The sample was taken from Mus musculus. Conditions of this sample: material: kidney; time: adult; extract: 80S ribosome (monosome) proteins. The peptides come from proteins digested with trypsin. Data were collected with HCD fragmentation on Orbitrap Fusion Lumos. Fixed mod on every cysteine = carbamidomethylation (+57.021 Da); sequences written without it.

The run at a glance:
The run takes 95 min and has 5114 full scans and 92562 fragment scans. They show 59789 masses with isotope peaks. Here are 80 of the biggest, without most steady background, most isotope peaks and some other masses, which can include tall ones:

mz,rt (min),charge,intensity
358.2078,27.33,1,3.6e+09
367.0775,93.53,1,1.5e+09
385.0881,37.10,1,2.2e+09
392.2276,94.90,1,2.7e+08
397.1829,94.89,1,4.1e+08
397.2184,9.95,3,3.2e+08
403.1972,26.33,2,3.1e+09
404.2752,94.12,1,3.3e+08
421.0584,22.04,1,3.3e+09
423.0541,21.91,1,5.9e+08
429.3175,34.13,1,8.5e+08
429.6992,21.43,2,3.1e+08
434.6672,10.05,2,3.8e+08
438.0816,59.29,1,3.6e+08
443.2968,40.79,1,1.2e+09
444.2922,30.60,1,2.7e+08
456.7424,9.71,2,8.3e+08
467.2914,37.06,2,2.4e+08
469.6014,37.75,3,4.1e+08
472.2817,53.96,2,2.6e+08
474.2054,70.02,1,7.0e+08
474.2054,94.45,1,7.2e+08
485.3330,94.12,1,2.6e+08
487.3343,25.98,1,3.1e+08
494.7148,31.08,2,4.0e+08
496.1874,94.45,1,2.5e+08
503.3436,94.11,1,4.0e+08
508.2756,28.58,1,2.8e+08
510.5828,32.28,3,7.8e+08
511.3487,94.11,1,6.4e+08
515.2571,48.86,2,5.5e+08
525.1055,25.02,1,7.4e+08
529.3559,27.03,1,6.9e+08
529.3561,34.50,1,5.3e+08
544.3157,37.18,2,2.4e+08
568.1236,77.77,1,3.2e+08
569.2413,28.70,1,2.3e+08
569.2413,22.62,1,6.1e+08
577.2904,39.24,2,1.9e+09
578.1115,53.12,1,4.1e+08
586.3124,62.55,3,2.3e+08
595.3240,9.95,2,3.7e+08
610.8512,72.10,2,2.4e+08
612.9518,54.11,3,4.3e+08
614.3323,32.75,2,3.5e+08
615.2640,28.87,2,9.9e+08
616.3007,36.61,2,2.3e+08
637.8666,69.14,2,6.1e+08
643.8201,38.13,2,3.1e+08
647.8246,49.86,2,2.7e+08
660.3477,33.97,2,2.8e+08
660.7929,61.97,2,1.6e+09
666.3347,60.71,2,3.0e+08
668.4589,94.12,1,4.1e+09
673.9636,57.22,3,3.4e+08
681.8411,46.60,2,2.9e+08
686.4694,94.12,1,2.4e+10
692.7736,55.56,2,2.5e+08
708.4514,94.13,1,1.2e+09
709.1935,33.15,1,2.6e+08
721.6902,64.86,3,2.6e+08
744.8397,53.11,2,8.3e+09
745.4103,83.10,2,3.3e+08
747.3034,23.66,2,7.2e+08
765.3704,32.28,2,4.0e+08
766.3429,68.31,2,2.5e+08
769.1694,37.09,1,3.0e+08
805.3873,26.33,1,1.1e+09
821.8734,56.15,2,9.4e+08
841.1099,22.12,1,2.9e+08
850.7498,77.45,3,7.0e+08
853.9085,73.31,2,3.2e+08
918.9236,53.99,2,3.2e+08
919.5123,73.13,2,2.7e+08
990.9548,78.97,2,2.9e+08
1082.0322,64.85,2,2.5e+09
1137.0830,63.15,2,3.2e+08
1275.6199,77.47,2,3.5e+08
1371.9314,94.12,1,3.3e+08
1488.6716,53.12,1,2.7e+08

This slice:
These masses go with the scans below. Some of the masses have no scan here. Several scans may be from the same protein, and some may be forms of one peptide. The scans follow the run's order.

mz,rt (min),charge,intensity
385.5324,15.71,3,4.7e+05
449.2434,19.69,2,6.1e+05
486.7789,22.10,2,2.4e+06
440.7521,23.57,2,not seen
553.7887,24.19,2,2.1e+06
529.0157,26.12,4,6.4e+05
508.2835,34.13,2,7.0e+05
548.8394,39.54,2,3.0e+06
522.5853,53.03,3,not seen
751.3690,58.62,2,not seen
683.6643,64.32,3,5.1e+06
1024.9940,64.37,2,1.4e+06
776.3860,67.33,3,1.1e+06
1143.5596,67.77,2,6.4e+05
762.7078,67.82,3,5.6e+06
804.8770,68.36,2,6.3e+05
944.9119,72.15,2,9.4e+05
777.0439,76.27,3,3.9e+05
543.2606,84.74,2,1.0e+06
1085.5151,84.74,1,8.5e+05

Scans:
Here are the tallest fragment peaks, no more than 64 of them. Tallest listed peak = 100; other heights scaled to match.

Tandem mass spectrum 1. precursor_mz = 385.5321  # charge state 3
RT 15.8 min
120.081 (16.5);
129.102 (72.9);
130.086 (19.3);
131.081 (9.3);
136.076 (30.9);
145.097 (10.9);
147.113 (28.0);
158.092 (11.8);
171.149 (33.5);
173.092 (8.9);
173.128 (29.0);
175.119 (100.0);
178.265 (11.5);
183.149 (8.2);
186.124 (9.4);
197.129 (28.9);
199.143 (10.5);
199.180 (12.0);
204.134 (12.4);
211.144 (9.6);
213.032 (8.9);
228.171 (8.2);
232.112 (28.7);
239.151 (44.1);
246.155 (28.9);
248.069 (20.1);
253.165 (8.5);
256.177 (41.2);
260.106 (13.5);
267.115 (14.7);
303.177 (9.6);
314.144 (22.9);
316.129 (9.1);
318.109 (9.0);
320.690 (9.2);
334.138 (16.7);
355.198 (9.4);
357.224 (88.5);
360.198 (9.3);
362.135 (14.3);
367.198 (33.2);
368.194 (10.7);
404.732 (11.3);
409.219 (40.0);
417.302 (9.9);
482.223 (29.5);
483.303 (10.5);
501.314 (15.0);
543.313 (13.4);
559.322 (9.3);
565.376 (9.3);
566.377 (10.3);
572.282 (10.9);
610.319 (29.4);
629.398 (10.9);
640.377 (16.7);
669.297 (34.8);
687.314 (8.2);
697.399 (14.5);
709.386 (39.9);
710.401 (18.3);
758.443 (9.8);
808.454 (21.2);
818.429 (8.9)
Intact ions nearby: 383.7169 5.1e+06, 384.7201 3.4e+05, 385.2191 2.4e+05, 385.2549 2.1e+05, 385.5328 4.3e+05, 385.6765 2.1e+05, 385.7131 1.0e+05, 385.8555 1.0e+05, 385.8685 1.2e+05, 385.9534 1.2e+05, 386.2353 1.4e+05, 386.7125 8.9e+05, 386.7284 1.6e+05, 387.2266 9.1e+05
Matches:
1. SCVVVKDYGK - very high, 99%
Source protein: Small ribosomal subunit protein eS12 (Rps12, P63323)
Annotated peaks: y_1 (147.11), y_2 (204.13), y_3 (367.20), y_4 (482.22), y_5 (610.32), y_6 (709.39), y_6++ (355.20), y_7 (808.45), y_7++ (404.73), b_2 (248.07), y_1-H2O (129.10), y_1-NH3 (130.09), y_2-H2O (186.12), immonium Y (136.08)

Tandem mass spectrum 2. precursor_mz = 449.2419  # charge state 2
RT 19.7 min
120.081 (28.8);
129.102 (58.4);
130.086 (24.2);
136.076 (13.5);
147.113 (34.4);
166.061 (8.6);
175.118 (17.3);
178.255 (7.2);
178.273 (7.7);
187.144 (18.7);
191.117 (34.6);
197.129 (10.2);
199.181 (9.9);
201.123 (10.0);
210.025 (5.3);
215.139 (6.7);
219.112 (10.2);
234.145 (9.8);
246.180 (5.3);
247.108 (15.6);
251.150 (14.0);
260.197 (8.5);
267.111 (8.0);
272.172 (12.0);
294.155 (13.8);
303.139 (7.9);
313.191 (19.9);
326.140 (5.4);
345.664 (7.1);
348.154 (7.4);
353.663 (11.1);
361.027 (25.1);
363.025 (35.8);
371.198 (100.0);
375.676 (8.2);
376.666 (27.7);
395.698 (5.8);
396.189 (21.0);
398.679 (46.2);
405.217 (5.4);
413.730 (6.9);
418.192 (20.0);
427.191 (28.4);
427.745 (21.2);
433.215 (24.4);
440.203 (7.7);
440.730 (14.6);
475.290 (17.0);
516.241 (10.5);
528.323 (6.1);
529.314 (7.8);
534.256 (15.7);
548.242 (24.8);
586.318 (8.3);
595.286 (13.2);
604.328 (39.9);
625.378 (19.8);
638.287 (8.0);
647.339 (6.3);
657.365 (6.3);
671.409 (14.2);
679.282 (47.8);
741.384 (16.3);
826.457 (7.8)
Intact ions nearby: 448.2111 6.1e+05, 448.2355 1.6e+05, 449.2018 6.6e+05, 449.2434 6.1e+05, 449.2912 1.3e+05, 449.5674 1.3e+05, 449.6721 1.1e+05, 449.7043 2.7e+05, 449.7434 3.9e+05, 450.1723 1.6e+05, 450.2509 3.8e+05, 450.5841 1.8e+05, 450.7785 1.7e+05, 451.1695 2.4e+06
Matches:
1. [+43.0058]-IHETNLK - high, 85%
2. something else - very low, 15%
Source protein: Aconitate hydratase, mitochondrial (Aco2, Q99KI0)
Annotated peaks: y_1 (147.11), y_2 (260.20), y_4 (475.29), y_5 (604.33), y_6 (741.38), y_6++ (371.20), b_2 (294.16), b_5 (638.29), y_1-NH3 (130.09), y_5-H2O (586.32), a_1 (129.10), prec-NH3++ (440.73)

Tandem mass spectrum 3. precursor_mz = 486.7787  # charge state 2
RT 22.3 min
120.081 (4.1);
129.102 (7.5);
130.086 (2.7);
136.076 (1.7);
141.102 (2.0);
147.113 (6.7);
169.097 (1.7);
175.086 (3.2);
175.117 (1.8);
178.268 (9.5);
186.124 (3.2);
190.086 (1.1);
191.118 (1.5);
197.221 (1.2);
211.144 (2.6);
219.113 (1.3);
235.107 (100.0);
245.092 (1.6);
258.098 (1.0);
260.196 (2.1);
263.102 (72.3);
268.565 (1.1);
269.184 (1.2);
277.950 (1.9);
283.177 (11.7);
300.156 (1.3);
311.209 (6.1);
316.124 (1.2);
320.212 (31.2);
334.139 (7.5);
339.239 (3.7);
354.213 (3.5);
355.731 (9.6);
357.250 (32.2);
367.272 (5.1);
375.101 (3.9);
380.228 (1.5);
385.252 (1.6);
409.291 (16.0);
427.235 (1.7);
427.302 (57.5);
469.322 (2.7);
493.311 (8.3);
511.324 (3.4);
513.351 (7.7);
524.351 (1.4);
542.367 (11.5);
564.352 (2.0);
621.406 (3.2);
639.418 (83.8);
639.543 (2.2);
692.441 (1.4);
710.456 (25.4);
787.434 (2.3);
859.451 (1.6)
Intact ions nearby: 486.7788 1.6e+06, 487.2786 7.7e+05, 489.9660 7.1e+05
Matches:
1. DFAPGKPLK - very high, 99%
Source protein: Aconitate hydratase, mitochondrial (Aco2, Q99KI0)
Annotated peaks: y_1 (147.11), y_2 (260.20), y_3 (357.25), y_5 (542.37), y_6 (639.42), y_6++ (320.21), y_7 (710.46), y_7++ (355.73), b_2 (263.10), b_3 (334.14), y_1-H2O (129.10), y_1-NH3 (130.09), y_3-H2O (339.24), b_2-H2O (245.09), a_2 (235.11), AP-CO internal (141.10), AP internal (169.10), GK internal (186.12), FA-CO internal (191.12), PL internal (211.14), FA internal (219.11), PGK internal (283.18), APGK internal (354.21), PGKP internal (380.23), PGKPL internal (493.31), immonium F (120.08)

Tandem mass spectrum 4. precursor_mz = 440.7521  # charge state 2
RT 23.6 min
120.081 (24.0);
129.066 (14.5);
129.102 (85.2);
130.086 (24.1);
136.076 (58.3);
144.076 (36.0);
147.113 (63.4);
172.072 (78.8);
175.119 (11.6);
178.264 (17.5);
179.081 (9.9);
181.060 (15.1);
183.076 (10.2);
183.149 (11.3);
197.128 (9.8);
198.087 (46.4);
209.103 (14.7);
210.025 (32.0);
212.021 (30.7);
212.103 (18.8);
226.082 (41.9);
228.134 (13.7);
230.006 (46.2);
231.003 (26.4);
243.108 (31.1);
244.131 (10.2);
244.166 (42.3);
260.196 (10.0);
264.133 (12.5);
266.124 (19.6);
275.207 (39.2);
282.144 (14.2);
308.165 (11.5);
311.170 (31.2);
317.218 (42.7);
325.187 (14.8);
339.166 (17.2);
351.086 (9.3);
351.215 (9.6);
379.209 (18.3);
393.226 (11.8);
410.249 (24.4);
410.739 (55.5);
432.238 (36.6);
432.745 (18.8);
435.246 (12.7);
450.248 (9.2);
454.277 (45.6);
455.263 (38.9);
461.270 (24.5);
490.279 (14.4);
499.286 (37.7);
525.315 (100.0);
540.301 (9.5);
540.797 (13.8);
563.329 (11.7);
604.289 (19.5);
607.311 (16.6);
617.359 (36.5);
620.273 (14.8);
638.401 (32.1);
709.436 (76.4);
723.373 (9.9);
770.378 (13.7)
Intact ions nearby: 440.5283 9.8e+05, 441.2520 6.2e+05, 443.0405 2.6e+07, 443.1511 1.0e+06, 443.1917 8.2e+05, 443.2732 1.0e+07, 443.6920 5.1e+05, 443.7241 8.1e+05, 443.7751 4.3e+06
Matches:
1. [+43.0058]-QALAHGLK - moderate, 80%
2. something else - very low, 20%
Source protein: Aconitate hydratase, mitochondrial (Aco2, Q99KI0), if the peptide is right
Annotated peaks: y_1 (147.11), y_2 (260.20), y_3 (317.22), y_4 (454.28), y_5 (525.32), y_6 (638.40), y_7 (709.44), b_1 (172.07), b_2 (243.11), y_1-H2O (129.10), y_1-NH3 (130.09), b_2-NH3 (226.08), b_3-NH3 (339.17), b_6-NH3 (604.29), a_1 (144.08), prec-NH3++ (432.24), AHG internal (266.12), LAHG internal (379.21), ALAH internal (393.23)

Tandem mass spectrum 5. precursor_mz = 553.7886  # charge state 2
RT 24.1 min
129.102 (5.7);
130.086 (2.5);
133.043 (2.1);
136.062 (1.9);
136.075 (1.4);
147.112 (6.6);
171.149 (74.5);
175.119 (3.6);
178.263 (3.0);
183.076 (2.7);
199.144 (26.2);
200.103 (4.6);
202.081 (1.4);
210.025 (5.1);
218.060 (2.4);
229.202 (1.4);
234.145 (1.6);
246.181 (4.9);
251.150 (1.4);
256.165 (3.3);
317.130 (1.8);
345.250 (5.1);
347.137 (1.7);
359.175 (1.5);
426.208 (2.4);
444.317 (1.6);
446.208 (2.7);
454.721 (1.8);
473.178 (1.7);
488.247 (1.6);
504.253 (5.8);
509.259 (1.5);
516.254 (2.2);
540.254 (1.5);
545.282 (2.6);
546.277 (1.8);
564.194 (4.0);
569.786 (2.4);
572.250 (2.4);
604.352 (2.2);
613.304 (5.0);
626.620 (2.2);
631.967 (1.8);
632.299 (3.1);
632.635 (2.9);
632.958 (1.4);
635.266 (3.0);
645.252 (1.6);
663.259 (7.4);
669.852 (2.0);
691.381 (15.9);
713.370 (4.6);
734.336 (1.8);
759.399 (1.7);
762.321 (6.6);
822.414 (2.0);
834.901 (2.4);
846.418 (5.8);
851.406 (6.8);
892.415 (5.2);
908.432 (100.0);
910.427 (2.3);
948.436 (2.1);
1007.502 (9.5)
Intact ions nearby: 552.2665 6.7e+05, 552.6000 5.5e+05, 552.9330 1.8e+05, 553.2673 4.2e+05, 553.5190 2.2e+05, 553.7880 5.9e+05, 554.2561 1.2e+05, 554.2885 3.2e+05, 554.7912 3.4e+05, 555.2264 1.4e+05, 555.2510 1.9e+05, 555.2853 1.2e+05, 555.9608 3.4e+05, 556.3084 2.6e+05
Matches:
1. VVGCSCVVVK - very high, 99%
Source protein: Small ribosomal subunit protein eS12 (Rps12, P63323)
Annotated peaks: y_1 (147.11), y_2 (246.18), y_3 (345.25), y_4 (444.32), y_5 (604.35), y_6 (691.38), y_7 (851.41), y_7++ (426.21), y_8 (908.43), y_8++ (454.72), y_9 (1007.50), y_9++ (504.25), b_2 (199.14), b_3 (256.17), b_6 (663.26), b_7 (762.32), y_1-H2O (129.10), y_1-NH3 (130.09), y_8-NH3++ (446.21), b_6-H2O (645.25), a_2 (171.15), a_6 (635.27), a_7 (734.34), GC internal (218.06), VGC internal (317.13), SCV internal (347.14), CVV internal (359.18), immonium C(cam) (133.04)

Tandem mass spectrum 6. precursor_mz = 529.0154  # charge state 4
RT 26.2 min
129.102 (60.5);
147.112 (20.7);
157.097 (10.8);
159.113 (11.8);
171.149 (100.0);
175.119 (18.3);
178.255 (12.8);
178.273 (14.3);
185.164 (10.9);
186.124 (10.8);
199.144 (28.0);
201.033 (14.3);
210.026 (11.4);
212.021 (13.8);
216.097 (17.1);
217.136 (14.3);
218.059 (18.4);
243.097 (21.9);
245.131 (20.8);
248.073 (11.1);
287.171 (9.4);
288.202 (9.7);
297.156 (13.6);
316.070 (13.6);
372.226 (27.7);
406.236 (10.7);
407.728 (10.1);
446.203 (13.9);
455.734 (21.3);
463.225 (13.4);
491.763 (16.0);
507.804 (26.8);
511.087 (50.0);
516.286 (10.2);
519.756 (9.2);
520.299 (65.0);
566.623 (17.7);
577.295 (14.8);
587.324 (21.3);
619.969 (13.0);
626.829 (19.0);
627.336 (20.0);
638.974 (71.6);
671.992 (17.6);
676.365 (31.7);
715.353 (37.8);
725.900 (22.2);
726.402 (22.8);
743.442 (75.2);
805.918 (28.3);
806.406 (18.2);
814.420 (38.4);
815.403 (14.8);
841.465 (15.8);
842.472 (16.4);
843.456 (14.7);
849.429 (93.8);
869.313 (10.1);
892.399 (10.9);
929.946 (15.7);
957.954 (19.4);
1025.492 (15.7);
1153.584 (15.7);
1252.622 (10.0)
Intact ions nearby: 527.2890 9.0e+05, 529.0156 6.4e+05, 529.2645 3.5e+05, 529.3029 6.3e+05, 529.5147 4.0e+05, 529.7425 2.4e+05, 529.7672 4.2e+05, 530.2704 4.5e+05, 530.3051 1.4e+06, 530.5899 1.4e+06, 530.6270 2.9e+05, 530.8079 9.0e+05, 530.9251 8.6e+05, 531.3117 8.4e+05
Against scan 5, the neutral mass is about 1006.47 Da heavier. Recurring here: that scan's b_2 and y_1. Moved by the same mass, divided by the ion's charge: scan 5's y_8++ to 957.95 (y_17++ here).
Matches:
1. VVGCSCVVVKDYGKESQAK - very high, 99%
Source protein: Small ribosomal subunit protein eS12 (Rps12, P63323)
Annotated peaks: y_1 (147.11), y_8++ (455.73), y_9 (1025.49), y_10 (1153.58), y_10++ (577.30), y_11++ (626.83), y_12++ (676.37), y_13++ (725.90), y_14++ (805.92), y_15++ (849.43), y_15+++ (566.62), y_16+++ (619.97), y_17++ (957.95), y_17+++ (638.97), y_18+++ (671.99), b_2 (199.14), y_1-H2O (129.10), a_2 (171.15), SCVV internal (446.20), y_11++ M+1 (627.34), y_13++ M+1 (726.40)

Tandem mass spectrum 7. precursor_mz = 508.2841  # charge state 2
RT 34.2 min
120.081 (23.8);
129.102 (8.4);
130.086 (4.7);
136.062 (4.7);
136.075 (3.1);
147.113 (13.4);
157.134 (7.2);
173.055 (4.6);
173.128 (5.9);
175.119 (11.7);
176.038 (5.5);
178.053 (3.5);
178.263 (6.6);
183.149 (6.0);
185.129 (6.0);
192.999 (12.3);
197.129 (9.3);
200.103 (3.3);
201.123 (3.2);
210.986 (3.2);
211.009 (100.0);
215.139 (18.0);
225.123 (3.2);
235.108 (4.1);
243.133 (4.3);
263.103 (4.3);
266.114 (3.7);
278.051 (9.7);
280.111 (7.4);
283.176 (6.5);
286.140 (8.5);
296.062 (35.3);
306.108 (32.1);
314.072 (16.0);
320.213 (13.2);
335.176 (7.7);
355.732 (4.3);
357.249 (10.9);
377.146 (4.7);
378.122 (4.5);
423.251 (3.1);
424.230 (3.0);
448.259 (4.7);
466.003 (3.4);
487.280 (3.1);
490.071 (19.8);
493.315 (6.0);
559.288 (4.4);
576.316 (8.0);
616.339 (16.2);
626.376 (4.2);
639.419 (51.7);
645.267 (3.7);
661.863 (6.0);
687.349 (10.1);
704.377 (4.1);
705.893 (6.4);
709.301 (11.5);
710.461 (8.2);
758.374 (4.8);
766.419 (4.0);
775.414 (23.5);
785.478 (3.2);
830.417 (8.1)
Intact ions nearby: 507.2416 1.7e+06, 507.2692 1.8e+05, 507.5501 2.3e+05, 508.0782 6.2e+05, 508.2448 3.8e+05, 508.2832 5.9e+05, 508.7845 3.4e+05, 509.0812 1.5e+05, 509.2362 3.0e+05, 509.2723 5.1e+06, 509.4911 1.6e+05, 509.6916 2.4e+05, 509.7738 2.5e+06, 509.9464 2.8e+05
Against scan 3, the neutral mass is about 43.01 Da heavier. Shared peaks include that scan's y_1, y_3, y_6, y_6++, y_7 and y_7++. Moved by the same mass: scan 3's b_2 to 306.11, b_3 to 377.15.
Matches:
1. [+43.0058]-DFAPGKPLK - low, 60%
2. something else - low, 40%
Source protein: Aconitate hydratase, mitochondrial (Aco2, Q99KI0), if the peptide is right
Annotated peaks: y_1 (147.11), y_3 (357.25), y_6 (639.42), y_6++ (320.21), y_7 (710.46), y_7++ (355.73), b_2 (306.11), b_3 (377.15), y_1-H2O (129.10), y_1-NH3 (130.09), PGK internal (283.18), PGKPL internal (493.32), immonium F (120.08)

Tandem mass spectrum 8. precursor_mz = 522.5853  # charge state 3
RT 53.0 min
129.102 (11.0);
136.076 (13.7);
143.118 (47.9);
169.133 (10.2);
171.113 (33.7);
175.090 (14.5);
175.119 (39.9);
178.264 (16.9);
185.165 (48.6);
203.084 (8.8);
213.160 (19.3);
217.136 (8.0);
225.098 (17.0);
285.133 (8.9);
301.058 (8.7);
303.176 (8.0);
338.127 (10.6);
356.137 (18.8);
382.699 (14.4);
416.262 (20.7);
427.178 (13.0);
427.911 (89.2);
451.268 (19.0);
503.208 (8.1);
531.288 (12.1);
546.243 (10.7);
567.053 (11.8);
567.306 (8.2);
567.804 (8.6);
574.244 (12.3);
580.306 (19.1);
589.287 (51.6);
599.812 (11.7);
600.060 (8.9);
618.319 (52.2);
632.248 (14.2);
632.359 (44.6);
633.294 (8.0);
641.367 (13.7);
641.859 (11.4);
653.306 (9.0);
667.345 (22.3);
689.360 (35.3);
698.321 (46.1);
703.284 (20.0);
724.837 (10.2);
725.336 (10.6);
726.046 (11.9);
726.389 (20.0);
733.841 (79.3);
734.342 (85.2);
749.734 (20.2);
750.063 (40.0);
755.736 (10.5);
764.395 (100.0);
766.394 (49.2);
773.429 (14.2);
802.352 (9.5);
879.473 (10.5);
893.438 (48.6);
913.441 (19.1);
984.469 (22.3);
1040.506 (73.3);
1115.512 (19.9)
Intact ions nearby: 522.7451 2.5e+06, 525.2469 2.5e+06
Matches:
1. VAMSHFEPSEYIR - very high, 99%
Source protein: Aconitate hydratase, mitochondrial (Aco2, Q99KI0)
Annotated peaks: y_1 (175.12), y_3 (451.27), y_4 (580.31), y_5 (667.35), y_6 (764.40), y_6++ (382.70), y_7 (893.44), y_8 (1040.51), y_9++ (589.29), y_11++ (698.32), y_12++ (733.84), b_2 (171.11), b_7 (802.35), y_12-H2O++ (724.84), a_2 (143.12), AM-CO internal (175.09), AM internal (203.08), SH internal (225.10), HF internal (285.13), MSH-H2O internal (338.13), MSH internal (356.14), AMSH internal (427.18), MSHF internal (503.21), immonium Y (136.08), y_12-H2O++ M+1 (725.34), y_12++ M+1 (734.34)

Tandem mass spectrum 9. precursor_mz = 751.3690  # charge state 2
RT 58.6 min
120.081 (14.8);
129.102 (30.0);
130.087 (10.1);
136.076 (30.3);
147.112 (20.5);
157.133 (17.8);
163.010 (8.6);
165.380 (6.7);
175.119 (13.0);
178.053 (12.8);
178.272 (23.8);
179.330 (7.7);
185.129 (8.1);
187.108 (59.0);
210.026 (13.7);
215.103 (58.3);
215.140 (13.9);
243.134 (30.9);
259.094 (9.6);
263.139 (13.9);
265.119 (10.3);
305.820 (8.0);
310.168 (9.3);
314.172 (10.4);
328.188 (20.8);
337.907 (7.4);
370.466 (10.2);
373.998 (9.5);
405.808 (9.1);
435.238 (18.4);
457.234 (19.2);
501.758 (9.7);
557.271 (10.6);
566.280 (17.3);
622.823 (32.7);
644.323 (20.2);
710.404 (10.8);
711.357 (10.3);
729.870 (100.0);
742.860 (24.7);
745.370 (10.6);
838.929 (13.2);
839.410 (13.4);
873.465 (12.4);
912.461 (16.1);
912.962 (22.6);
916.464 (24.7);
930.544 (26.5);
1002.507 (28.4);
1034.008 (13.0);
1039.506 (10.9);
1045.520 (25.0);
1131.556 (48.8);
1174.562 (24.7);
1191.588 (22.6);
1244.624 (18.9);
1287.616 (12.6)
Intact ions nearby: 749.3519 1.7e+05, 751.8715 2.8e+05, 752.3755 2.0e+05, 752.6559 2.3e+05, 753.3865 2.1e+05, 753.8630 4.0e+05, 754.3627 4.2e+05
Matches:
1. [+43.0058]-DVIEEYFKCKK - very low, 25%
2. DVIEEYFK[+43.0058]CKK - very low, 5%
3. something else - moderate, 70%
These differ only in where the modification sits.
Source protein: Small ribosomal subunit protein eS12 (Rps12, P63323), if the peptide is right
Annotated peaks for the first candidate: y_1 (147.11), y_3 (435.24), y_5 (710.40), y_6 (873.47), y_7 (1002.51), y_7++ (501.76), y_8 (1131.56), y_8++ (566.28), y_9 (1244.62), y_9++ (622.82), y_1-H2O (129.10), y_1-NH3 (130.09), y_8-H2O++ (557.27), prec-NH3++ (742.86), immonium F (120.08), immonium Y (136.08)

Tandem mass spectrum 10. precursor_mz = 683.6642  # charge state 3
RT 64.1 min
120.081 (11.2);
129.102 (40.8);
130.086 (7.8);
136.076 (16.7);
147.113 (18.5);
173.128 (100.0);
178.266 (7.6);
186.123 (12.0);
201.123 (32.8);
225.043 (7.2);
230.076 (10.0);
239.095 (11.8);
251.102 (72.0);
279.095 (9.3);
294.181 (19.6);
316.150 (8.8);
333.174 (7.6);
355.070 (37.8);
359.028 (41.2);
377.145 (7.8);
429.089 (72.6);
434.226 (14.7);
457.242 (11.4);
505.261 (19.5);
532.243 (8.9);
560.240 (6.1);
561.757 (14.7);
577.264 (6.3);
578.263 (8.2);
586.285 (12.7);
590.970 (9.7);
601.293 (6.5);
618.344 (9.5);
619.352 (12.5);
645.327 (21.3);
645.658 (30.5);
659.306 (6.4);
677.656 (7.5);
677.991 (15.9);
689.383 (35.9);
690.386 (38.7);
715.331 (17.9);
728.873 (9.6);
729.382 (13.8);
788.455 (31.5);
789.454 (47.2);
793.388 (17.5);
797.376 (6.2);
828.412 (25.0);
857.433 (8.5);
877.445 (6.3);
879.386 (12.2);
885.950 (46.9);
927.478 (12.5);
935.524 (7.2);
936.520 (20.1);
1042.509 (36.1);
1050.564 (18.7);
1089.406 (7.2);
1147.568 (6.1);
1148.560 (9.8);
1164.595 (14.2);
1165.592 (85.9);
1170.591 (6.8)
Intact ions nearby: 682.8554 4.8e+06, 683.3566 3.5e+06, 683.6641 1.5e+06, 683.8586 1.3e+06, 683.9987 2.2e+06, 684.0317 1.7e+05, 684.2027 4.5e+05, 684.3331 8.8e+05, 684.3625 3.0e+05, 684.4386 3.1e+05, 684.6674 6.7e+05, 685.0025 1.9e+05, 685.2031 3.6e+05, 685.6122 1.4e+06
Matches:
1. DYGKESQAKDVIEEYFK - very high, 99%
Source protein: Small ribosomal subunit protein eS12 (Rps12, P63323)
Annotated peaks: y_1 (147.11), y_2 (294.18), y_3 (457.24), y_4 (586.29), y_5 (715.33), y_6 (828.41), y_7 (927.48), y_8 (1042.51), y_9 (1170.59), y_12++ (728.87), y_13++ (793.39), y_14++ (857.43), y_15++ (885.95), y_15+++ (590.97), y_16+++ (645.33), b_2 (279.10), b_8 (879.39), b_10++ (561.76), y_1-H2O (129.10), y_1-NH3 (130.09), y_15-NH3++ (877.45), a_2 (251.10), prec-H2O+++ (677.66), prec-NH3+++ (677.99), immonium F (120.08), immonium Y (136.08), y_16+++ M+1 (645.66)
Probable second peptide in the scan: TVDNFVALATGEK, charge 2, m/z 682.86; its peaks: b_2 (201.12), b_3 (316.15), y_3 (333.17), y_4 (434.23), y_5 (505.26), b_5 (577.26), y_6 (618.34), y_7 (689.38), y_8 (788.46), y_9 (935.52), y_11 (1164.60)

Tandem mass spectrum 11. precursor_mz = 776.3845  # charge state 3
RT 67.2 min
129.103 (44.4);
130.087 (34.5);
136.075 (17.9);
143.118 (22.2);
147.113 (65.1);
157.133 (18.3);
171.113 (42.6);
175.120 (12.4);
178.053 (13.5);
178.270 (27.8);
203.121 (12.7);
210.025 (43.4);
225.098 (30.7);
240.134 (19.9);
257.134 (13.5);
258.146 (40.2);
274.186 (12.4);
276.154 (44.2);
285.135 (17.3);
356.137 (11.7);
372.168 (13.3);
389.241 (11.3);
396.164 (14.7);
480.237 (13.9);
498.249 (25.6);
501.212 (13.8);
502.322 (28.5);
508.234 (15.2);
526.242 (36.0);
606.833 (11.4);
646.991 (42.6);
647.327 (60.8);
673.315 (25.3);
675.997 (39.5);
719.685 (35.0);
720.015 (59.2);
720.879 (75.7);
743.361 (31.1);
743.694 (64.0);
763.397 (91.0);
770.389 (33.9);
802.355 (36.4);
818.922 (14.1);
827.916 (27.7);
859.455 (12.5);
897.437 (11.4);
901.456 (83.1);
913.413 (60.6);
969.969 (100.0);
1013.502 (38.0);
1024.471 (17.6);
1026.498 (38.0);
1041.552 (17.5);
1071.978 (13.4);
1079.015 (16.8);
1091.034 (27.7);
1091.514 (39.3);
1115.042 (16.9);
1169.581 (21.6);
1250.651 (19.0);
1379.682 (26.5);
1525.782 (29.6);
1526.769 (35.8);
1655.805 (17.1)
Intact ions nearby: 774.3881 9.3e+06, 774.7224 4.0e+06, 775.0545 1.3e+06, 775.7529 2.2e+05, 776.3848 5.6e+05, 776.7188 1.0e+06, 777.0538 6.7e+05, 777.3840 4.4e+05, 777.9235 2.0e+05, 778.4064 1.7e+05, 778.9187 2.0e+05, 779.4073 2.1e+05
Relative to scan 8, this peptide measures about 761.40 Da heavier. Recurring here: that scan's b_2 and b_7. Shifted by that mass, divided by the ion's charge: scan 8's y_6 to 1525.78 (y_12 here), y_6++ to 763.40 (y_12++ here), y_11++ to 1079.02 (y_17++ here).
Matches:
1. VAMSHFEPSEYIRYDLLEK - very high, 99%
Source protein: Aconitate hydratase, mitochondrial (Aco2, Q99KI0)
Annotated peaks: y_1 (147.11), y_2 (276.15), y_3 (389.24), y_4 (502.32), y_9++ (606.83), y_12 (1525.78), y_12++ (763.40), y_13++ (827.92), y_14++ (901.46), y_16++ (1013.50), y_16+++ (676.00), y_17++ (1079.02), y_17+++ (719.69), y_18+++ (743.36), b_2 (171.11), b_5 (526.24), b_6 (673.32), b_7 (802.36), b_15++ (913.41), b_16++ (969.97), b_17++ (1026.50), b_18++ (1091.03), y_1-H2O (129.10), y_1-NH3 (130.09), y_2-H2O (258.15), y_13-H2O++ (818.92), b_5-H2O (508.23), a_2 (143.12), a_5 (498.25), prec-H2O+++ (770.39), SH internal (225.10), HF internal (285.14), MSH internal (356.14), SHF internal (372.17), SHFE internal (501.21), immonium Y (136.08), y_17+++ M+1 (720.02), y_18+++ M+1 (743.69)

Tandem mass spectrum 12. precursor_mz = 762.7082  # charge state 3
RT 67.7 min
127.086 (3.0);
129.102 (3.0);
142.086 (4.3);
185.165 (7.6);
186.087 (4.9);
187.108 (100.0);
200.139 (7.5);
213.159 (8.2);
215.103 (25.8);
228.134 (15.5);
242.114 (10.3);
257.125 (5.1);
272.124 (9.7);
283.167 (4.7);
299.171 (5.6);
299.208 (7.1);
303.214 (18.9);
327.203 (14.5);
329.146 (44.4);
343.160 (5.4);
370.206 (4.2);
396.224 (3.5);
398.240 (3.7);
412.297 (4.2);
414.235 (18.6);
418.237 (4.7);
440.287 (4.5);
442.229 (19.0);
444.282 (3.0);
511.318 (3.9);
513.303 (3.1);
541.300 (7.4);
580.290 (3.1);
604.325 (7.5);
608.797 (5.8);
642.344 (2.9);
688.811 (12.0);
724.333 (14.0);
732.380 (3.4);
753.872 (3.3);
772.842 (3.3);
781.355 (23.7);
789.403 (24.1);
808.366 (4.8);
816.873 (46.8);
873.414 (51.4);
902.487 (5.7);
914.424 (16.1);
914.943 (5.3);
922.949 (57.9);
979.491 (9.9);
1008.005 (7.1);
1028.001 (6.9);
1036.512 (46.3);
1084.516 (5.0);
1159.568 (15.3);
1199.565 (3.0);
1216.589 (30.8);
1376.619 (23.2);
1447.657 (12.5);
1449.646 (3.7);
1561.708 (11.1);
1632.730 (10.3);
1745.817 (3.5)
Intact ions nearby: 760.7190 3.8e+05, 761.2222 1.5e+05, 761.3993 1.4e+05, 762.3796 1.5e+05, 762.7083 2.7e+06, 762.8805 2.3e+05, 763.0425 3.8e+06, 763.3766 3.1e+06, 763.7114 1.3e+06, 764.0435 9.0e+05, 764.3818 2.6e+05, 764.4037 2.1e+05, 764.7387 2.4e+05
Matches:
1. DVGGIVLANACGPCIGQWDRK - very high, 99%
Source protein: Aconitate hydratase, mitochondrial (Aco2, Q99KI0)
Annotated peaks: y_2 (303.21), y_3 (418.24), y_4 (604.33), y_5 (732.38), y_6 (789.40), y_7 (902.49), y_9 (1159.57), y_9++ (580.29), y_10 (1216.59), y_10++ (608.80), y_11 (1376.62), y_11++ (688.81), y_12 (1447.66), y_12++ (724.33), y_13 (1561.71), y_13++ (781.36), y_14 (1632.73), y_14++ (816.87), y_15 (1745.82), y_15++ (873.41), y_16++ (922.95), y_17++ (979.49), y_18++ (1008.01), y_19++ (1036.51), b_2 (215.10), b_3 (272.12), b_4 (329.15), b_5 (442.23), b_6 (541.30), y_1-H2O (129.10), y_10-NH3 (1199.57), y_13-NH3++ (772.84), y_14-NH3++ (808.37), y_19-NH3++ (1028.00), a_2 (187.11), a_5 (414.24), a_6 (513.30), IV-CO internal (185.17), AN internal (186.09), IV internal (213.16), GGI internal (228.13), ANA internal (257.13), LAN internal (299.17), VGGI internal (327.20), LANA internal (370.21), VLAN internal (398.24)

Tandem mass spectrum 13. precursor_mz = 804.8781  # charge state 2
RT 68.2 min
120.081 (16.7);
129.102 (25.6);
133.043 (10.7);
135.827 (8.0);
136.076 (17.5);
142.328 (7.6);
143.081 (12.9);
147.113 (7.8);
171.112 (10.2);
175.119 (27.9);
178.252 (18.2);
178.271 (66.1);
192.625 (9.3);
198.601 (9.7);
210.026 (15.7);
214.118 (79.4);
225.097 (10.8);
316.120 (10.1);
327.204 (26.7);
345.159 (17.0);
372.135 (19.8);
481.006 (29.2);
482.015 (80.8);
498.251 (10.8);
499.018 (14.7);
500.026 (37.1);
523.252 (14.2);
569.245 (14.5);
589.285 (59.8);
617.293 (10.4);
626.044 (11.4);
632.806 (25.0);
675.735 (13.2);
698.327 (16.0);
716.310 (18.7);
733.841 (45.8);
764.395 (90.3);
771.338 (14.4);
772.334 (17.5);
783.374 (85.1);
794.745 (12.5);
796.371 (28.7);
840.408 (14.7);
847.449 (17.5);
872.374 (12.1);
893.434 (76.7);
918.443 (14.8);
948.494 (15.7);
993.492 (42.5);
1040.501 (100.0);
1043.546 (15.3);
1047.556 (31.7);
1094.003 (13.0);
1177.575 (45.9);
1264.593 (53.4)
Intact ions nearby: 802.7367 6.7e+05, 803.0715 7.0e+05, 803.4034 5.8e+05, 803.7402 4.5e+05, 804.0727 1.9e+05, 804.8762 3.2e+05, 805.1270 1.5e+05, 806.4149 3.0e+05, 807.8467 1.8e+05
Compared with scan 8, this peptide measures about 43.01 Da heavier. Recurring here: that scan's y_1, y_6, y_7, y_8, y_9++, y_11++ and y_12++. Shifted by that mass: scan 8's b_2 to 214.12.
Matches:
1. [+43.0058]-VAMSHFEPSEYIR - high, 85%
2. something else - very low, 15%
Source protein: Aconitate hydratase, mitochondrial (Aco2, Q99KI0)
Annotated peaks: y_1 (175.12), y_6 (764.40), y_7 (893.43), y_8 (1040.50), y_9 (1177.58), y_9++ (589.29), y_10 (1264.59), y_10++ (632.81), y_11++ (698.33), y_12++ (733.84), b_1 (143.08), b_2 (214.12), b_3 (345.16), b_5 (569.25), b_6 (716.31), prec-NH3++ (796.37), SH internal (225.10), immonium F (120.08), immonium Y (136.08)

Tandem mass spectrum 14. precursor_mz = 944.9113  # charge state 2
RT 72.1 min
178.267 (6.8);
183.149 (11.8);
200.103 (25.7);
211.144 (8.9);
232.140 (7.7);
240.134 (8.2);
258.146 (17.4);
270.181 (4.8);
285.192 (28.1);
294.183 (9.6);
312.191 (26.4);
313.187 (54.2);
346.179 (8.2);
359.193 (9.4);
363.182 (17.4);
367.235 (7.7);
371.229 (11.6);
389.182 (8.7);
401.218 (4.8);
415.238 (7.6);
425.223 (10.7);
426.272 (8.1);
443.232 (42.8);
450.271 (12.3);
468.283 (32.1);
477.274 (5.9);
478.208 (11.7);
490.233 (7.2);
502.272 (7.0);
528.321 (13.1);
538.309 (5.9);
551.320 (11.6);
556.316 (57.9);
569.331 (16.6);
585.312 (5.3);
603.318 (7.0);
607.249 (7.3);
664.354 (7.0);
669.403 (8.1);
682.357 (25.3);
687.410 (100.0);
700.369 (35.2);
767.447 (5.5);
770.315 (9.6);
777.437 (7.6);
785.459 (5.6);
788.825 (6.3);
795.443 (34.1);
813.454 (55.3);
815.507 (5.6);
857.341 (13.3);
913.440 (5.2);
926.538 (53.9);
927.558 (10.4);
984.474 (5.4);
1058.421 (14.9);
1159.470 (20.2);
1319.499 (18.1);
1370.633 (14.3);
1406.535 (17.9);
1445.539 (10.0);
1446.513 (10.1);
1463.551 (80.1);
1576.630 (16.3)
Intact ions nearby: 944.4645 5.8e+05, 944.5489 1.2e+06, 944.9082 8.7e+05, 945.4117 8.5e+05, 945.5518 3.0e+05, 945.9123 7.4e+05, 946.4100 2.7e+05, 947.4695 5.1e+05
Matches:
1. [+43.0058]-VGLIGSCTNSSYEDMGR - high, 85%
2. something else - very low, 15%
Source protein: Aconitate hydratase, mitochondrial (Aco2, Q99KI0)
Annotated peaks: y_2 (232.14), y_3 (363.18), y_4 (478.21), y_5 (607.25), y_6 (770.32), y_7 (857.34), y_9 (1058.42), y_10 (1159.47), y_11 (1319.50), y_12 (1406.54), y_13 (1463.55), y_14 (1576.63), y_14++ (788.83), b_2 (200.10), b_3 (313.19), b_4 (426.27), y_13-H2O (1445.54), y_13-NH3 (1446.51), a_3 (285.19), IGS-H2O internal (240.13), IGS internal (258.15), LIGS internal (371.23)

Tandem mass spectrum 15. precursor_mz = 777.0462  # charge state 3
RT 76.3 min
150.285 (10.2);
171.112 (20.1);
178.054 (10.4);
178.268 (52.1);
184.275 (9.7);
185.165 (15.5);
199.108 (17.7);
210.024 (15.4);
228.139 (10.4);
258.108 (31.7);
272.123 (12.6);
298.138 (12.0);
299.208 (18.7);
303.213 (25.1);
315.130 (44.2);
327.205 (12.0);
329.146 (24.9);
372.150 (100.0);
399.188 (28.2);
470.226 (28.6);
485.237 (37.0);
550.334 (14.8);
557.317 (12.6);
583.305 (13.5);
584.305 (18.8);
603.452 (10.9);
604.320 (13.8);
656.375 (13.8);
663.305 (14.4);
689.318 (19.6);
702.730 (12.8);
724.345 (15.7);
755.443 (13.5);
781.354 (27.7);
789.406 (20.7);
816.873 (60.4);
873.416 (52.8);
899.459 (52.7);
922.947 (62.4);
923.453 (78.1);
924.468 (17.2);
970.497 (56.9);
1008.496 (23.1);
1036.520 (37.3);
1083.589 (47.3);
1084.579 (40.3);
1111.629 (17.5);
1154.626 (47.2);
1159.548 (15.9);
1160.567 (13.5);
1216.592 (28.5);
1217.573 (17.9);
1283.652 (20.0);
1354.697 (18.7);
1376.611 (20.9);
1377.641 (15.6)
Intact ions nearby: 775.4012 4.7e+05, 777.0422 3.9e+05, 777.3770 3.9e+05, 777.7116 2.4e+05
Relative to scan 12, this peptide measures about 43.01 Da heavier. Shared peaks include that scan's y_6, y_10, y_11, y_13++, y_14++, y_15++, y_16++ and y_19++. Moved by the same mass: that scan's b_2 to 258.11, b_3 to 315.13, b_4 to 372.15, b_5 to 485.24, b_6 to 584.31.
Matches:
1. [+43.0058]-DVGGIVLANACGPCIGQWDRK - high, 85%
2. something else - very low, 15%
Source protein: Aconitate hydratase, mitochondrial (Aco2, Q99KI0)
Annotated peaks: y_2 (303.21), y_4 (604.32), y_6 (789.41), y_10 (1216.59), y_11 (1376.61), y_13++ (781.35), y_14++ (816.87), y_15++ (873.42), y_16++ (922.95), y_19++ (1036.52), b_2 (258.11), b_3 (315.13), b_4 (372.15), b_5 (485.24), b_6 (584.31), y_17-H2O++ (970.50), GI internal (171.11), VGGI internal (327.21), y_16++ M+1 (923.45)

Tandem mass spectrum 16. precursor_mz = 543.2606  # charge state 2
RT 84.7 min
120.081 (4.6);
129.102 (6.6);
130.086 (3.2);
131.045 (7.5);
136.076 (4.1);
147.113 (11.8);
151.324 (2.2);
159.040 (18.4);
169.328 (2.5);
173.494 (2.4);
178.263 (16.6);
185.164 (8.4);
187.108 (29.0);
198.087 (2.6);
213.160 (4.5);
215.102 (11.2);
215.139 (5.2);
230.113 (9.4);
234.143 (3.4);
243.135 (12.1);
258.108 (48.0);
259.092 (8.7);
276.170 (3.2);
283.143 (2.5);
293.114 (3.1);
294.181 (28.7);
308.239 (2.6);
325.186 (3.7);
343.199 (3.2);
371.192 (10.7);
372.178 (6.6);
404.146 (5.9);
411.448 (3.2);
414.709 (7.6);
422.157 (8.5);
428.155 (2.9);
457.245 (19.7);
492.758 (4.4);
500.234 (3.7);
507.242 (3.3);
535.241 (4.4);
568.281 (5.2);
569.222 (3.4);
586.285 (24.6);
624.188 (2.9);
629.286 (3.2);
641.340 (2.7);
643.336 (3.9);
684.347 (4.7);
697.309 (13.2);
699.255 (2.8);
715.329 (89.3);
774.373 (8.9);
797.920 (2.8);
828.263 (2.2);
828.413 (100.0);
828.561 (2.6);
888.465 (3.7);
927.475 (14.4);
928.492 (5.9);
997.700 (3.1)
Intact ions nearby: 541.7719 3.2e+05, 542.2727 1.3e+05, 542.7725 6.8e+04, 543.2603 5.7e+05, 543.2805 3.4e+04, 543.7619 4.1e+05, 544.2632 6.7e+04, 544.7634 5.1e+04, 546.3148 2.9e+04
Relative to scan 10, the neutral mass is about 963.46 Da lighter. Shared peaks include scan 10's y_1, y_2, y_3, y_4, y_5, y_6 and y_7.
Matches:
1. [+43.0058]-DVIEEYFK - high, 90%
Source protein: Small ribosomal subunit protein eS12 (Rps12, P63323)
Annotated peaks: y_1 (147.11), y_2 (294.18), y_3 (457.25), y_4 (586.29), y_5 (715.33), y_6 (828.41), y_6++ (414.71), y_7 (927.48), b_1 (159.04), b_2 (258.11), b_3 (371.19), b_4 (500.23), y_1-H2O (129.10), y_1-NH3 (130.09), y_2-H2O (276.17), y_4-H2O (568.28), a_1 (131.05), a_2 (230.11), a_3 (343.20), VI-CO internal (185.16), VI internal (213.16), IE-CO internal (215.14), IE internal (243.14), EE internal (259.09), EY internal (293.11), IEE internal (372.18), EEY-H2O internal (404.15), EEY internal (422.16), IEEY internal (535.24), EEYF internal (569.22), immonium F (120.08), immonium Y (136.08)

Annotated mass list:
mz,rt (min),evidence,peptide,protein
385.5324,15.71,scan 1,SCVVVKDYGK,Rps12
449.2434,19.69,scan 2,[+43.0058]-IHETNLK,Aco2
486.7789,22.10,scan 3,DFAPGKPLK,Aco2
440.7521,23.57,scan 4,[+43.0058]-QALAHGLK (uncertain),"Aco2, if the peptide is right"
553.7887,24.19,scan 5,VVGCSCVVVK,Rps12
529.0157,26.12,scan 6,VVGCSCVVVKDYGKESQAK,Rps12
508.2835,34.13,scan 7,[+43.0058]-DFAPGKPLK (uncertain),"Aco2, if the peptide is right"
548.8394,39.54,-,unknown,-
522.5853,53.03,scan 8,VAMSHFEPSEYIR,Aco2
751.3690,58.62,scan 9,[+43.0058]-DVIEEYFKCKK (only a guess),"Rps12, if the peptide is right"
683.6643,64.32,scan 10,DYGKESQAKDVIEEYFK,Rps12
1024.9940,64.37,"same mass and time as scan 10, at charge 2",DYGKESQAKDVIEEYFK,Rps12
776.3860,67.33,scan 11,VAMSHFEPSEYIRYDLLEK,Aco2
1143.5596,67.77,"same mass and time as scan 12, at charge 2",DVGGIVLANACGPCIGQWDRK,Aco2
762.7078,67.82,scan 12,DVGGIVLANACGPCIGQWDRK,Aco2
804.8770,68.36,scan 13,[+43.0058]-VAMSHFEPSEYIR,Aco2
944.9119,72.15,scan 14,[+43.0058]-VGLIGSCTNSSYEDMGR,Aco2
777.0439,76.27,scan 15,[+43.0058]-DVGGIVLANACGPCIGQWDRK,Aco2
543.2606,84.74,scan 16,[+43.0058]-DVIEEYFK,Rps12
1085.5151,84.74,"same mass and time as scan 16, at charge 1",[+43.0058]-DVIEEYFK,Rps12

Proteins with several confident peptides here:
- Scans 1, 5, 6, 10 and 16: 5 peptides of Small ribosomal subunit protein eS12 (Rps12, P63323). These scans cover residues 103-129 of its 132 residues. Scan 9 may belong here too.
- Scans 2, 3, 8, 11, 12, 13, 14 and 15: 6 peptides of Aconitate hydratase, mitochondrial (Aco2, Q99KI0). These scans cover residues 32-50, 379-395, 438-458, 694-700 and 731-739 of its 780 residues. Scans 4 and 7 may belong here too.